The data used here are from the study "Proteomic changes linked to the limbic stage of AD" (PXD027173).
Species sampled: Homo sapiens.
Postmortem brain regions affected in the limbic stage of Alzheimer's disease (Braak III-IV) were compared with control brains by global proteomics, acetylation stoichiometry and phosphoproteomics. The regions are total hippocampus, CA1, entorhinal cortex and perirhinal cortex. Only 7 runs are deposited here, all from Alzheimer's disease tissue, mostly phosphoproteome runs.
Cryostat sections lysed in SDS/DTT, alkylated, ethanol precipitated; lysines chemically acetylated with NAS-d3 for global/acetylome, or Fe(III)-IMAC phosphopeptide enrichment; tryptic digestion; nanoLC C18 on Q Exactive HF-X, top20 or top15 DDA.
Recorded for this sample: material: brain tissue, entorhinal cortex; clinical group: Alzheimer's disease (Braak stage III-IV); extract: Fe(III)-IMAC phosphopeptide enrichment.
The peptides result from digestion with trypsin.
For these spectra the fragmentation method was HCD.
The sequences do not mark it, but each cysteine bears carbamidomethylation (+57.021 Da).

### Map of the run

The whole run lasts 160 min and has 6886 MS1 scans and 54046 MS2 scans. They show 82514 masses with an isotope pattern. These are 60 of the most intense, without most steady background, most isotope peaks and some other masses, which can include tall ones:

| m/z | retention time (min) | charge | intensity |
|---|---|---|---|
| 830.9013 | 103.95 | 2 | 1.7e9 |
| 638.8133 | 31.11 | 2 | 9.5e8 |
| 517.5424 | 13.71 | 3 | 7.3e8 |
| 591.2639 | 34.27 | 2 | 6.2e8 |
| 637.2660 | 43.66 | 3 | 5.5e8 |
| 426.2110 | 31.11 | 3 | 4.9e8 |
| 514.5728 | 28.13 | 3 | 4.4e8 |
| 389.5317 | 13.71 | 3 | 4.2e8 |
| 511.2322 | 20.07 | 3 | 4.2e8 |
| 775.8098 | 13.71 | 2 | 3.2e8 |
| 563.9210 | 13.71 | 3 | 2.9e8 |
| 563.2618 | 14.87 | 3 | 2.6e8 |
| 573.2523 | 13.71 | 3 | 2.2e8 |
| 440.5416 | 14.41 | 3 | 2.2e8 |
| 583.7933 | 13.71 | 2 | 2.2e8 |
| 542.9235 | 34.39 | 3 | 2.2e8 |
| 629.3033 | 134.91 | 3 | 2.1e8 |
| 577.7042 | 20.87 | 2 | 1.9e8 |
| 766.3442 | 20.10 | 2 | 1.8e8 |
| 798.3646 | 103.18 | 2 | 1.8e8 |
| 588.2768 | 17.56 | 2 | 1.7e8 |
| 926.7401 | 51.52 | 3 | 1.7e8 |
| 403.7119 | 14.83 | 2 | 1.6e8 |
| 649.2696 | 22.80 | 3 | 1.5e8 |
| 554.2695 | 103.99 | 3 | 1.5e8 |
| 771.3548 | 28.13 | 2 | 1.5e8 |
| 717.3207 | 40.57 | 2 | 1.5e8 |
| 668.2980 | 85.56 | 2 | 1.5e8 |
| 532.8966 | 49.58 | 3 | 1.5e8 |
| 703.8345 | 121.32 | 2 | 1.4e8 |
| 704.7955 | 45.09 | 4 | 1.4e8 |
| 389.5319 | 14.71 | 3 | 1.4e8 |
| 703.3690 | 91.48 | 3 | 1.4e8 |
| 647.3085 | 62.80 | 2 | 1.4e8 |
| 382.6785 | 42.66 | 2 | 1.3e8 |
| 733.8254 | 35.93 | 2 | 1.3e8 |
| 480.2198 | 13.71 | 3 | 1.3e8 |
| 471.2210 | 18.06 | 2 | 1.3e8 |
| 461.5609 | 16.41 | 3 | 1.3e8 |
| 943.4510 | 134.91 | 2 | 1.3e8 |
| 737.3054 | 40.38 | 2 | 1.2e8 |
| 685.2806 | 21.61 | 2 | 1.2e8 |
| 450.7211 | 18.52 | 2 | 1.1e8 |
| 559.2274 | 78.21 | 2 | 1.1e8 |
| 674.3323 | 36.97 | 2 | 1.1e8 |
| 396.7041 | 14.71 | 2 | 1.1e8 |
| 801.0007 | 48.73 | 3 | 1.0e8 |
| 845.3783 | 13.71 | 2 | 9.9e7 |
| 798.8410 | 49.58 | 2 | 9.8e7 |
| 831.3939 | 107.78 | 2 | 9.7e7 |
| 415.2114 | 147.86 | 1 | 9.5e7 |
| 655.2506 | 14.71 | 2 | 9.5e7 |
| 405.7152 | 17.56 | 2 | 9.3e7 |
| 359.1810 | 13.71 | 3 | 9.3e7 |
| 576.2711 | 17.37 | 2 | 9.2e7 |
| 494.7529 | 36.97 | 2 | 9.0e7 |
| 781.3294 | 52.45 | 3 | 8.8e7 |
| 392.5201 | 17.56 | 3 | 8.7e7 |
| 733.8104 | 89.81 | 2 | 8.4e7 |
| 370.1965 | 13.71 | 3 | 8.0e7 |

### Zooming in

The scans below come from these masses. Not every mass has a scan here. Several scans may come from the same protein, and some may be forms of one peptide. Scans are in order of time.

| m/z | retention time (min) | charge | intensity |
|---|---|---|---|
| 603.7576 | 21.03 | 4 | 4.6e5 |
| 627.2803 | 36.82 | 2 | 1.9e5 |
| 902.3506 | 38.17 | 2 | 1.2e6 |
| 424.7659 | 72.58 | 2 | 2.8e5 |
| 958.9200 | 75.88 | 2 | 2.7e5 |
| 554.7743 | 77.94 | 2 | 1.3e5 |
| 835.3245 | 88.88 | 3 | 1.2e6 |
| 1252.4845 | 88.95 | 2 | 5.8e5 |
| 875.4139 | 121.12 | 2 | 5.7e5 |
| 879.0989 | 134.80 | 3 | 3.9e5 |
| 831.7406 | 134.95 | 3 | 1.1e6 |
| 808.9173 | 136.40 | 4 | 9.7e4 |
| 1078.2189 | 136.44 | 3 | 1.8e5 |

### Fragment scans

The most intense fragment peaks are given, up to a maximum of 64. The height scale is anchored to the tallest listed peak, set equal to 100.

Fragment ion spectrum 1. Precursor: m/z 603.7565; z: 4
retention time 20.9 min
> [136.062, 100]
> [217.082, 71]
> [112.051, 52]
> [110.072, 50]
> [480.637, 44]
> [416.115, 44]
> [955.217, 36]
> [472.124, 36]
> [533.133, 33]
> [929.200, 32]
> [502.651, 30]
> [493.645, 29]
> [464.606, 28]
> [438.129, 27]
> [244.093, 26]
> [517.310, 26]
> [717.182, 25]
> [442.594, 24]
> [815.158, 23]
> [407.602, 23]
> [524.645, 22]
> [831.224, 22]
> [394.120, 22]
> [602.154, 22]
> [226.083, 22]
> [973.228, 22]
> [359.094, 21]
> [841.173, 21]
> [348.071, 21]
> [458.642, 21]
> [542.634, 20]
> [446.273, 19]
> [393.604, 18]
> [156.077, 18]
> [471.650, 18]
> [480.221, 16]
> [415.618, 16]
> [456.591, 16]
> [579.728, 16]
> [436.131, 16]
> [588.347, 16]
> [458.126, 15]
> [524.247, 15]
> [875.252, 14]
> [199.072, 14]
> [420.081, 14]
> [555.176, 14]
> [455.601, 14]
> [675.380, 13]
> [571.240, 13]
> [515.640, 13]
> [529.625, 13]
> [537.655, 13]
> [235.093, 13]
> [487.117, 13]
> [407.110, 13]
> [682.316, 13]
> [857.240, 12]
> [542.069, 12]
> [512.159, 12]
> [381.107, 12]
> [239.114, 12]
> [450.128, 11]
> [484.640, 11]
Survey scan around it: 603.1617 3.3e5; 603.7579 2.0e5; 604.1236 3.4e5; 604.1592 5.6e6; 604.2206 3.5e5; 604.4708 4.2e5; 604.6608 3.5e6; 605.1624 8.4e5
Annotation:
446.273: y(4)
517.310: y(5) +A
588.347: y(6) +A
675.380: y(7) +S
110.072: immonium H
Leading candidate: HS(ph)DSGSDSKHDATASSSSAAATVR, probability 0.25; alternatively HSDSGS(ph)DSKHDATASSSSAAATVR, probability 0.05; alternatively HSDSGSDSKHDATASSS(ph)SAAATVR, probability 0.05; alternatively HSDS(ph)GSDSKHDATASSSSAAATVR, probability 0.05
The doubt is over which residue is modified.
From: Protein bassoon (BSN, Q9UPA5), if the peptide is right

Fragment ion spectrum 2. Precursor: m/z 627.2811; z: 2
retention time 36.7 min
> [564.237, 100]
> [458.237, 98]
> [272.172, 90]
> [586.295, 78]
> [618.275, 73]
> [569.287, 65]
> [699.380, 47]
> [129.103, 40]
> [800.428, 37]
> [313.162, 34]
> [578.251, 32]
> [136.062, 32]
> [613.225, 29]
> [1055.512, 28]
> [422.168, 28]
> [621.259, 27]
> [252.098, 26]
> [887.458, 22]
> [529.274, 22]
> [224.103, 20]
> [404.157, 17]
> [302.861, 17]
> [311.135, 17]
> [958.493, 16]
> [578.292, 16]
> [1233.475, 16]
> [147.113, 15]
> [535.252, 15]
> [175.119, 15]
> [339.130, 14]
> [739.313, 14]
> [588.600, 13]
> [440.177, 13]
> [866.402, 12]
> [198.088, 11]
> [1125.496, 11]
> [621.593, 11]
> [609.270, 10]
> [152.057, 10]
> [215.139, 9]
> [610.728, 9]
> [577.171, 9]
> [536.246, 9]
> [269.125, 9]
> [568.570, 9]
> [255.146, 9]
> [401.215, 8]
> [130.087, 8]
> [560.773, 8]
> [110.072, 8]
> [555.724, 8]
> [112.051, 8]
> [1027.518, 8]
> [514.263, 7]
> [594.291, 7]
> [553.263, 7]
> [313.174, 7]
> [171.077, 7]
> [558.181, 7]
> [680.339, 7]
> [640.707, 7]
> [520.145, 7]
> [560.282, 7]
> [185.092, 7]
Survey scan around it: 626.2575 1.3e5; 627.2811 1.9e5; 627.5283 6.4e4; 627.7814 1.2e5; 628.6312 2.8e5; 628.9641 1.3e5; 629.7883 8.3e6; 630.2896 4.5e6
Annotation:
175.119: y(1) +R
272.172: y(2) +P
401.215: y(3) +E
458.237: y(4) +G
586.295: y(5) +Q
699.380: y(6) +L
800.428: y(7) +T
887.458: y(8) +S
958.493: y(9) +A
1125.496: y(10) +S(ph)
255.146: y(2)-NH3
1027.518: y(10)-H3PO4
514.263: y(10)-H3PO4++
198.088: b(2)-H3PO4
269.125: b(3)-H3PO4
578.292: precursor-H3PO4++
618.275: precursor-H2O++
215.139: internal TL
Leading candidate: QS(ph)ASTLQGEPR, probability 0.99
From: Isoform Beta of cGMP-dependent protein kinase 1 (PRKG1, Q13976-2)

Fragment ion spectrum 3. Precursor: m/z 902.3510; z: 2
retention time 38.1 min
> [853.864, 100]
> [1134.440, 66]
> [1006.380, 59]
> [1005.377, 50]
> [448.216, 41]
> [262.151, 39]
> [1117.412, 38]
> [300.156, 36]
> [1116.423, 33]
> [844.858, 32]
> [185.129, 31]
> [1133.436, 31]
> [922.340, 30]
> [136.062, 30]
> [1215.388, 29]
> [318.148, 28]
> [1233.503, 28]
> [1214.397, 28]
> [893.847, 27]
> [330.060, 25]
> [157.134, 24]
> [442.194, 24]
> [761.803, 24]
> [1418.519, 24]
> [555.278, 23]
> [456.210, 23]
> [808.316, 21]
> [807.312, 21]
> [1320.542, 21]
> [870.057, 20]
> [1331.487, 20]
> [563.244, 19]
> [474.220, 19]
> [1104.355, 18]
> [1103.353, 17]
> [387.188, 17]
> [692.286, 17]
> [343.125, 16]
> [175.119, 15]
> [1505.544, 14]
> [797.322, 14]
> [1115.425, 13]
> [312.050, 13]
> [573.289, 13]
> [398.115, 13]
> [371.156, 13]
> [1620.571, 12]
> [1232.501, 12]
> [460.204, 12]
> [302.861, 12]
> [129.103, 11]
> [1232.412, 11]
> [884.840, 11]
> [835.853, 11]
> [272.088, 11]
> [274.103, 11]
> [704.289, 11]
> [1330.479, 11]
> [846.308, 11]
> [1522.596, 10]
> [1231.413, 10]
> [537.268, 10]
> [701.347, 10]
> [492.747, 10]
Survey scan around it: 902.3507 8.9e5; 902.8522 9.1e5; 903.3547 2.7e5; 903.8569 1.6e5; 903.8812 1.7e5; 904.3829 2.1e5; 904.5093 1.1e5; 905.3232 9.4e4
Annotation:
175.119: y(1) +R
262.151: y(2) +S
448.216: y(4) +GE
563.244: y(5) +D
692.286: y(6) +E
807.312: y(7) +D
922.340: y(8) +D
1103.353: y(9) +T(ph)
1231.413: y(10) +Q
1330.479: y(11) +V
185.129: b(2) +IA
300.156: b(3) +D
387.188: b(4) +S
474.220: b(5) +S
573.289: b(6) +V
701.347: b(7) +Q
1005.377: y(9)-H3PO4
1133.436: y(10)-H3PO4
1214.397: y(10)-NH3
1232.501: y(11)-H3PO4
456.210: b(5)-H2O
555.278: b(6)-H2O
157.134: a(2)
274.103: internal ADS
808.316: y(7) isotope
1006.380: y(9)-H3PO4 isotope
1104.355: y(9) isotope
1232.412: y(10) isotope
Leading candidate: IADSSVQT(ph)DDEDGESR, probability 0.99
From: Protein bassoon (BSN, Q9UPA5)

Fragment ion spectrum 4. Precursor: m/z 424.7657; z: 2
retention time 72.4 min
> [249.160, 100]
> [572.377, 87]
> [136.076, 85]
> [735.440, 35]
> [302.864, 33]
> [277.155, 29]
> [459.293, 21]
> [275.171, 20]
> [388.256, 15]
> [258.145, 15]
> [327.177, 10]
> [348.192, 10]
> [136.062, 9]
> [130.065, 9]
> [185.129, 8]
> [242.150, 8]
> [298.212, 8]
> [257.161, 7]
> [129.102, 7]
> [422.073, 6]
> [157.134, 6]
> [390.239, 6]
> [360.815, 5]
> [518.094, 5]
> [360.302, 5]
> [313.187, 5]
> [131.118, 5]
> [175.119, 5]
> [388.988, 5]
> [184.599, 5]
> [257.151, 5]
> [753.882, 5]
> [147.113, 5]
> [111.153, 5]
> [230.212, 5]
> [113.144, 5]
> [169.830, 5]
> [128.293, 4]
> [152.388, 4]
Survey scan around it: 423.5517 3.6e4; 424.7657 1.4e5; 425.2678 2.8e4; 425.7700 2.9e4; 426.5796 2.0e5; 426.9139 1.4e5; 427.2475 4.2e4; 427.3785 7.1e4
Annotation: nothing assigned
Leading candidate: unknown

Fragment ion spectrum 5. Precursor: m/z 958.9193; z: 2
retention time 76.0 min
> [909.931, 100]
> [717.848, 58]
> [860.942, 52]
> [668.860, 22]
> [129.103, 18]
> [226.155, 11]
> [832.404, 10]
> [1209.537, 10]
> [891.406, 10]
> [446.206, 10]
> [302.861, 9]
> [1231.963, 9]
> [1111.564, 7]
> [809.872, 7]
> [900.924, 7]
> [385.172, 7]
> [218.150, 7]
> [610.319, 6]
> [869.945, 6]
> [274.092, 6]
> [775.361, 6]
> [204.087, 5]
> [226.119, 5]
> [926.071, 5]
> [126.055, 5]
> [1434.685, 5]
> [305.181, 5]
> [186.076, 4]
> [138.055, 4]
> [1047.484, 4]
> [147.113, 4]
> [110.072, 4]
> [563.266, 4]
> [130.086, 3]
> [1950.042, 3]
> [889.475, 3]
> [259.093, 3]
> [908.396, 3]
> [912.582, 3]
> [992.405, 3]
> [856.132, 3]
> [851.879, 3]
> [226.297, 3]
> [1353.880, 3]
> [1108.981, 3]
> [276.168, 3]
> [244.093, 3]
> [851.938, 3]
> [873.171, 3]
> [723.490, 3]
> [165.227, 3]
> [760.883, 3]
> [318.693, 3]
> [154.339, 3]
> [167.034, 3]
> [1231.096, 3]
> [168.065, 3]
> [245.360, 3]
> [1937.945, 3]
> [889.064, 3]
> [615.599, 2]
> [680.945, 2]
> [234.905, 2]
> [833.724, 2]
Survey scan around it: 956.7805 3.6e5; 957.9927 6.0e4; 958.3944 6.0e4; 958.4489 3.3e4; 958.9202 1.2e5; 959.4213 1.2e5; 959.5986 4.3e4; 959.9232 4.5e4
Annotation:
147.113: y(1) +K
218.150: y(2) +A
305.181: y(3) +S
563.266: y(5) +EE
832.404: y(8) +PTA
1209.537: y(11) +PLS(ph)
1434.685: y(13) +PK
717.848: y(13)++
775.361: y(14)++ +D
129.103: y(1)-H2O
130.086: y(1)-NH3
1111.564: y(11)-H3PO4
668.860: y(13)-H3PO4++
809.872: y(15)-H2O++
385.172: b(4)-H3PO4
610.319: b(6)-H3PO4
909.931: precursor-H3PO4++
226.155: internal PK
259.093: internal EE
Leading candidate: S(ph)LSDPKPLS(ph)PTAEESAK, probability 0.60; alternatively SLS(ph)DPKPLS(ph)PTAEESAK, probability 0.40
The doubt is over which residue is modified.
From: Protein bassoon (BSN, Q9UPA5)

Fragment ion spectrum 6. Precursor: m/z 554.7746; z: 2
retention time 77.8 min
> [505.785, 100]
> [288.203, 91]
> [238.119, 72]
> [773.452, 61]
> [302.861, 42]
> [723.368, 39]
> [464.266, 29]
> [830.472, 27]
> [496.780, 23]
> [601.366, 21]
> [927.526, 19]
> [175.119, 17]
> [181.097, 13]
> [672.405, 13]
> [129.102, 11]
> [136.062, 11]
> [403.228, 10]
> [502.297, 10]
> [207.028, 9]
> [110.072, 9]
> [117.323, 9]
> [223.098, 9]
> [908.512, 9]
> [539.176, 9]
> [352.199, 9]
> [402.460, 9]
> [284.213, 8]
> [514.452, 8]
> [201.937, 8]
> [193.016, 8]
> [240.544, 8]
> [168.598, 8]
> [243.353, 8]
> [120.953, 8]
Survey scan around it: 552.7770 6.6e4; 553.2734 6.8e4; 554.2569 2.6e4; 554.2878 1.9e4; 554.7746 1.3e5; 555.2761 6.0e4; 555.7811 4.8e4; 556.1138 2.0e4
Annotation:
175.119: y(1) +R
288.203: y(2) +L
403.228: y(3) +D
502.297: y(4) +V
601.366: y(5) +V
672.405: y(6) +A
773.452: y(7) +T
830.472: y(8) +G
927.526: y(9) +P
464.266: y(9)++
181.097: b(2)-H3PO4
238.119: b(3)-H3PO4
723.368: b(8)-H3PO4
505.785: precursor-H3PO4++
Leading candidate: T(ph)PGTAVVDLR, probability 0.99
From: Protein bassoon (BSN, Q9UPA5)

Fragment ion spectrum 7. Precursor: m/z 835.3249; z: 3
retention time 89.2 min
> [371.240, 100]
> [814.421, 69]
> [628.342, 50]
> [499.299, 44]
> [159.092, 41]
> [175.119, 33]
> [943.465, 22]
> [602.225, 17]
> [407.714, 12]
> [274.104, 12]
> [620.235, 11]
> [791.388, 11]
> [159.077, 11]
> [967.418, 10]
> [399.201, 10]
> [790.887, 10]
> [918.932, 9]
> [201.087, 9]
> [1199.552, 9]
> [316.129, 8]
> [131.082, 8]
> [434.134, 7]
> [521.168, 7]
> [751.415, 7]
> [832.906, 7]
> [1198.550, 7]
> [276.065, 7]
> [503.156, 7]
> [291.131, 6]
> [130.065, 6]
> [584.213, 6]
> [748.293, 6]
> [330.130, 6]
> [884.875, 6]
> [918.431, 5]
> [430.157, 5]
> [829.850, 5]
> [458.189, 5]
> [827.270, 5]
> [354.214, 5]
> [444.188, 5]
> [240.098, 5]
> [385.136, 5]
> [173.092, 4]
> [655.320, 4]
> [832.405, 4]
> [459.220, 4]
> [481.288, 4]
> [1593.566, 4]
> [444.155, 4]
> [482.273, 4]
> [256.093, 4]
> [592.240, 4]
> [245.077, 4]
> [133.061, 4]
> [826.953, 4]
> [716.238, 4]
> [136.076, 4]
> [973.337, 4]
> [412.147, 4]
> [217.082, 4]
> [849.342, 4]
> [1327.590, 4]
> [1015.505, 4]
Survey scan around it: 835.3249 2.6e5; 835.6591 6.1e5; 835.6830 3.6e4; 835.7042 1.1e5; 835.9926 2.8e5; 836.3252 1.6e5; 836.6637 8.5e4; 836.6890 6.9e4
Annotation:
175.119: y(1) +R
371.240: y(3) +PV
499.299: y(4) +Q
628.342: y(5) +E
814.421: y(6) +W
407.714: y(6)++
943.465: y(7) +E
159.077: b(2) +SA
274.104: b(3) +D
434.134: b(4) +C
521.168: b(5) +S
620.235: b(6) +V
748.293: b(7) +Q
849.342: b(8) +T
354.214: y(3)-NH3
481.288: y(4)-H2O
482.273: y(4)-NH3
399.201: y(6)-NH3++
1198.550: y(10)-H3PO4
1327.590: y(11)-H3PO4
829.850: y(14)-H3PO4++
256.093: b(3)-H2O
503.156: b(5)-H2O
602.225: b(6)-H2O
131.082: a(2)
592.240: a(6)
173.092: internal AE-CO
201.087: internal AE
217.082: internal TD
245.077: internal DE
276.065: internal DC
316.129: internal EW
444.188: internal WEQ
159.092: immonium W
1199.552: y(10)-H3PO4 isotope
Leading candidate: SADCSVQTDDEDS(ph)AEWEQPVR, probability 0.99
From: Protein bassoon (BSN, Q9UPA5)

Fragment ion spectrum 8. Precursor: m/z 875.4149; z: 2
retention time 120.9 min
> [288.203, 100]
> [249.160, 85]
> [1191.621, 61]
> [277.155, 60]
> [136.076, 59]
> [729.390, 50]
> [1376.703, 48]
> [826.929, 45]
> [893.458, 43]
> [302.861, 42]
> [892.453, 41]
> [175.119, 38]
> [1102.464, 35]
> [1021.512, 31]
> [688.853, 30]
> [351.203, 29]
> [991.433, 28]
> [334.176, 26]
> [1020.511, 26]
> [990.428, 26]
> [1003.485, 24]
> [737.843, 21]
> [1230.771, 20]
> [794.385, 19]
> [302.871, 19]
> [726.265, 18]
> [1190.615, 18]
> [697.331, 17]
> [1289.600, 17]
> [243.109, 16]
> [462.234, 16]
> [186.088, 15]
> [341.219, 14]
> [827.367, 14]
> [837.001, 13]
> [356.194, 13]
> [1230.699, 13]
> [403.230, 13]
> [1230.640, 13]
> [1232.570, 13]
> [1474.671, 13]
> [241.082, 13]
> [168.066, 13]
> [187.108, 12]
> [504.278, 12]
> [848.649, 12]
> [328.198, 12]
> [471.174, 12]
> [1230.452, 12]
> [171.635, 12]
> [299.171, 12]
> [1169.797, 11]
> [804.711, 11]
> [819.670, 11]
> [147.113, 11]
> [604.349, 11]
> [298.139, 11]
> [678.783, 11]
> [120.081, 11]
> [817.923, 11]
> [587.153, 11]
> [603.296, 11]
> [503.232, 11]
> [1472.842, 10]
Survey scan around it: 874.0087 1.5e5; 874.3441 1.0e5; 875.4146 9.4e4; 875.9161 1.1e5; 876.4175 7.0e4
Annotation:
175.119: y(1) +R
288.203: y(2) +L
403.230: y(3) +D
504.278: y(4) +T
827.367: y(7) +GS(ph)V
990.428: y(8) +Y
277.155: b(2) +YL
334.176: b(3) +G
462.234: b(4) +Q
729.390: y(7)-H3PO4
892.453: y(8)-H3PO4
1020.511: y(9)-H3PO4
1190.615: y(11)-H3PO4
249.160: a(2)
243.109: internal GQG
299.171: internal LGQ
356.194: internal LGQG
136.076: immonium Y
893.458: y(8)-H3PO4 isotope
991.433: y(8) isotope
1021.512: y(9)-H3PO4 isotope
Leading candidate: YLGQGLQYGS(ph)VTDLR, probability 0.98
From: Protein bassoon (BSN, Q9UPA5)

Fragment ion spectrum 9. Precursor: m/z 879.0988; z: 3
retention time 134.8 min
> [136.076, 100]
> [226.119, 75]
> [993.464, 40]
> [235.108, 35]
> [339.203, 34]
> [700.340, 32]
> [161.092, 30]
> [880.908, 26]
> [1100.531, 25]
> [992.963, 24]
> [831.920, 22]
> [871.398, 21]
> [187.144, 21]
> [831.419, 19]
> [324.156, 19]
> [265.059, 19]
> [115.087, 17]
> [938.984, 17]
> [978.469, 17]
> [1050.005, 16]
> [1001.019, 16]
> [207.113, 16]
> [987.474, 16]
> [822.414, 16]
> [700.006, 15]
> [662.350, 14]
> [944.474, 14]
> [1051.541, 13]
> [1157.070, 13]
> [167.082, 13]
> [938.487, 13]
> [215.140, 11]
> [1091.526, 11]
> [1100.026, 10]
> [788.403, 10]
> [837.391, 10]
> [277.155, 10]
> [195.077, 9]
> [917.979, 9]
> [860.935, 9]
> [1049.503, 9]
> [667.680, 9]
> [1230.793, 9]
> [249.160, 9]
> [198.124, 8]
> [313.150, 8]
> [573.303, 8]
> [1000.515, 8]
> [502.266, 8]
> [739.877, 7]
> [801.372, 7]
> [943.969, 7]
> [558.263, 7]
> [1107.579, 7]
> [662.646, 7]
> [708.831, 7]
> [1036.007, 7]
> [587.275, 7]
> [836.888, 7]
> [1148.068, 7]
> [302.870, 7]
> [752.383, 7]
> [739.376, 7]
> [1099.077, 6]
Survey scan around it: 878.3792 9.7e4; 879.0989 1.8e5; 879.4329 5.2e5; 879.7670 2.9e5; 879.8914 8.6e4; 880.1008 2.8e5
Annotation:
161.092: y(2) +AA
324.156: y(3) +Y
662.350: y(6) +PQL
215.140: b(2) +TL
987.474: b(19)++
1036.007: b(20)++ +P
1100.026: b(21)++ +Q
938.487: b(19)-H3PO4++
978.469: b(19)-H2O++
1091.526: b(21)-NH3++
1107.579: b(22)-H3PO4++
1148.068: b(22)-NH3++
187.144: a(2)
313.150: internal SPQ
339.203: internal PQL
502.266: internal PQLY
573.303: internal PQLYA
136.076: immonium Y
938.984: b(19)-H3PO4++ isotope
1100.531: b(21)++ isotope
Leading candidate: TLPS(ph)PPPEEAHLPLAGQASPQLYAA, probability 0.70; alternatively TLPSPPPEEAHLPLAGQAS(ph)PQLYAA, probability 0.15
The doubt is over which residue is modified.
From: Protein bassoon (BSN, Q9UPA5)

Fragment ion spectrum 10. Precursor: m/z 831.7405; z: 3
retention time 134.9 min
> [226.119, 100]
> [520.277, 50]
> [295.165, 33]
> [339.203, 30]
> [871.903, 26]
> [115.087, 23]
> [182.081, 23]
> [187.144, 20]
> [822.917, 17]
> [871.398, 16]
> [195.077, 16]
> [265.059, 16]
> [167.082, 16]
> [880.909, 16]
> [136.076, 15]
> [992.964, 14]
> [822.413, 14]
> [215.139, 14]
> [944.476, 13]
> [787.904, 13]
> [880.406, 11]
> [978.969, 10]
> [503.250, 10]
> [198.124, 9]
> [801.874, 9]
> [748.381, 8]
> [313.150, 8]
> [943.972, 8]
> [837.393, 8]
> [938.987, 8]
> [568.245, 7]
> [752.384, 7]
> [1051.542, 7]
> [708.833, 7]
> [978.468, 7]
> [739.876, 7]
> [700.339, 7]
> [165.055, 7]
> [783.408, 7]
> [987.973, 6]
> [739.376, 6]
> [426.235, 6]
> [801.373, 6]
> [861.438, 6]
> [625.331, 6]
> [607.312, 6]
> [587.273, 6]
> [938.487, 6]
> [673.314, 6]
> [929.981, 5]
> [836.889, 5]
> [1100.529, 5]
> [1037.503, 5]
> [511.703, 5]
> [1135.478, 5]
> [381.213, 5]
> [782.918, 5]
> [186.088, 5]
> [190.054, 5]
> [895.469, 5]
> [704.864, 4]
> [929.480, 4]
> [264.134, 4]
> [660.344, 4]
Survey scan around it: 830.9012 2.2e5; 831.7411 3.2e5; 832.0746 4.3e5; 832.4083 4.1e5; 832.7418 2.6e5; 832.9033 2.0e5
Annotation:
182.081: y(1) +Y
295.165: y(2) +L
520.277: y(4) +PQ
607.312: y(5) +S
215.139: b(2) +TL
503.250: y(4)-NH3
381.213: b(4)-H3PO4
938.487: b(19)-H3PO4++
978.468: b(19)-H2O++
978.969: b(19)-NH3++
187.144: a(2)
313.150: internal SPQ
339.203: internal PQL
426.235: internal SPQL
136.076: immonium Y
938.987: b(19)-H3PO4++ isotope
Leading candidate: TLPS(ph)PPPEEAHLPLAGQASPQLY, probability 0.85
From: Protein bassoon (BSN, Q9UPA5)

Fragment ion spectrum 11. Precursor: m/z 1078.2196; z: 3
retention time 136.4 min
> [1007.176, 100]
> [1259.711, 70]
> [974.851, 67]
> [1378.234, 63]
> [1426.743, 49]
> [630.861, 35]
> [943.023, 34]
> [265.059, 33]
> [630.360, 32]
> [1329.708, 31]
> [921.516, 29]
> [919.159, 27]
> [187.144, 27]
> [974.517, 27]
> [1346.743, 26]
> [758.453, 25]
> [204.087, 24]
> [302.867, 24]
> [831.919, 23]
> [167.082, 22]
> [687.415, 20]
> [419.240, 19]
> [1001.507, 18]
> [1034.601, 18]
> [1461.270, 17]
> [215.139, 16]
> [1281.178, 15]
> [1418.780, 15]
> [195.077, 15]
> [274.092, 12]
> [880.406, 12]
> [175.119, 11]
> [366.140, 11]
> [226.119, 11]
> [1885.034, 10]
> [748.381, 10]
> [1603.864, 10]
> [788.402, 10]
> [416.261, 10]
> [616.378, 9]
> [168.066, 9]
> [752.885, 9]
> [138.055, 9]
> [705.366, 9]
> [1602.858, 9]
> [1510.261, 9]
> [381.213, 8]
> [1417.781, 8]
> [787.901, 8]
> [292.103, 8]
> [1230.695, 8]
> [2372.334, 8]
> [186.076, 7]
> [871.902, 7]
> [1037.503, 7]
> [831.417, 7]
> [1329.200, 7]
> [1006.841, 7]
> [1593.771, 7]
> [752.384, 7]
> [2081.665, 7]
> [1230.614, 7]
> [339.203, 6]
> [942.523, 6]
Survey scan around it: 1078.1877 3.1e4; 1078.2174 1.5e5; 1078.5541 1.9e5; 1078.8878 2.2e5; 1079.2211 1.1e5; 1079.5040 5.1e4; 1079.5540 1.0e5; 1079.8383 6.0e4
Compared with scan 10, this peptide measures about 739.44 Da heavier. The peaks in common include that scan's b(2). Shifted by that mass: that scan's y(1) to 921.516 (y(8) here), y(2) to 1034.601 (y(9) here), y(4) to 1259.711 (y(11) here), y(5) to 1346.743 (y(12) here).
Annotation:
175.119: y(1) +R
416.261: y(3) +LQ
616.378: y(5) +SL
687.415: y(6) +A
758.453: y(7) +A
921.516: y(8) +Y
1034.601: y(9) +L
1259.711: y(11) +PQ
630.360: y(11)++
1346.743: y(12) +S
1417.781: y(13) +A
1602.858: y(15) +GQ
942.523: y(18)++ +PLA
1329.200: y(25)++
1006.841: y(28)+++ +PS(ph)P
215.139: b(2) +TL
1329.708: y(12)-NH3
381.213: b(4)-H3PO4
187.144: a(2)
339.203: internal PQL
419.240: internal AHLP
630.861: y(11)++ isotope
1603.864: y(15) isotope
Leading candidate: TLPS(ph)PPPEEAHLPLAGQASPQLYAASLLQR, probability 0.98
From: Protein bassoon (BSN, Q9UPA5)

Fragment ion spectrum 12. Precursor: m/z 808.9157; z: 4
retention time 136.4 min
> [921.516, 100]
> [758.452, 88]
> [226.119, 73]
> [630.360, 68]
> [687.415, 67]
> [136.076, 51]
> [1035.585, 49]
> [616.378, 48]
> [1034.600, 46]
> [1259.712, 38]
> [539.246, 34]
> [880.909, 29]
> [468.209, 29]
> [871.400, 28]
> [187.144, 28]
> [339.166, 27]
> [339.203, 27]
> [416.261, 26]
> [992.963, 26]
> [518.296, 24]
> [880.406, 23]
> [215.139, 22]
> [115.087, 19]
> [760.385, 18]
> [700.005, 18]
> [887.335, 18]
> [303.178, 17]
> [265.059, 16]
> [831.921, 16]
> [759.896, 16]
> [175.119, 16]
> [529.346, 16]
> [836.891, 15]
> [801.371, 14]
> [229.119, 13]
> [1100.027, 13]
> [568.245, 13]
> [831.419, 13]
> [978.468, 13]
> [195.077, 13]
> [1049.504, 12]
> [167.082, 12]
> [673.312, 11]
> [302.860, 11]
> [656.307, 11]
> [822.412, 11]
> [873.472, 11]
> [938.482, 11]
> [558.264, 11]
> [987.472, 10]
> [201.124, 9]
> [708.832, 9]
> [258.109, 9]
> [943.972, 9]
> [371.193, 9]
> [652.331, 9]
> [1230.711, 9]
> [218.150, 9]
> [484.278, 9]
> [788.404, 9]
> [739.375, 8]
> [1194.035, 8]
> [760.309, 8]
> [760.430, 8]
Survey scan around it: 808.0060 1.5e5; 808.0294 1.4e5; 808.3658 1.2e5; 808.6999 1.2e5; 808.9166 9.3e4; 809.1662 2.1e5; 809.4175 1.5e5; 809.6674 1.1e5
Same neutral mass as scan 11, in a different charge state and at about the same time. The peaks in common include scan 11's y(3), y(5), y(6), y(7), y(8), y(9), y(11) and y(11)++.
Annotation:
175.119: y(1) +R
303.178: y(2) +Q
416.261: y(3) +L
529.346: y(4) +L
616.378: y(5) +S
687.415: y(6) +A
758.452: y(7) +A
921.516: y(8) +Y
1034.600: y(9) +L
1259.712: y(11) +PQ
630.360: y(11)++
215.139: b(2) +TL
987.472: b(19)++
1100.027: b(21)++ +PQ
938.482: b(19)-H3PO4++
978.468: b(19)-H2O++
187.144: a(2)
201.124: internal SL
226.119: internal PQ
265.059: internal PS(ph)
339.203: internal PQL
136.076: immonium Y
Leading candidate: TLPS(ph)PPPEEAHLPLAGQASPQLYAASLLQR, probability 0.75; alternatively TLPSPPPEEAHLPLAGQAS(ph)PQLYAASLLQR, probability 0.10
The doubt is over which residue is modified.
From: Protein bassoon (BSN, Q9UPA5)

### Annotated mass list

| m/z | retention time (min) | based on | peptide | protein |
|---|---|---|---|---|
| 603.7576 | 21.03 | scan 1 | HS(ph)DSGSDSKHDATASSSSAAATVR (only a guess) | BSN, if the peptide is right |
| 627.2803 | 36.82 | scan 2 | QS(ph)ASTLQGEPR | PRKG1 |
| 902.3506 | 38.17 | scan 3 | IADSSVQT(ph)DDEDGESR | BSN |
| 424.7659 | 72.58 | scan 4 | not assigned | - |
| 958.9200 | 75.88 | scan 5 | S(ph)LSDPKPLS(ph)PTAEESAK (site uncertain) | BSN |
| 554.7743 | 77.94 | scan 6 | T(ph)PGTAVVDLR | BSN |
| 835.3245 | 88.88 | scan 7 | SADCSVQTDDEDS(ph)AEWEQPVR | BSN |
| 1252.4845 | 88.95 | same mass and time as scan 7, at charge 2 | SADCSVQTDDEDS(ph)AEWEQPVR | BSN |
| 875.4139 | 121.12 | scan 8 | YLGQGLQYGS(ph)VTDLR | BSN |
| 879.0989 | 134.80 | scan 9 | TLPS(ph)PPPEEAHLPLAGQASPQLYAA (site uncertain) | BSN |
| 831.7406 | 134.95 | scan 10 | TLPS(ph)PPPEEAHLPLAGQASPQLY | BSN |
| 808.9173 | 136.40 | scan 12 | TLPS(ph)PPPEEAHLPLAGQASPQLYAASLLQR (site uncertain) | BSN |
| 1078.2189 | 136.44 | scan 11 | TLPS(ph)PPPEEAHLPLAGQASPQLYAASLLQR | BSN |

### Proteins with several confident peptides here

- Scans 3, 5, 6, 7, 8, 9, 10, 11 and 12: 8 peptides of Protein bassoon (BSN, Q9UPA5). These scans cover residues 1660-1669, 2032-2046, 2580-2595, 2607-2627, 2849-2865 and 2896-2925 of its 3926 residues. Scan 1 may belong here too.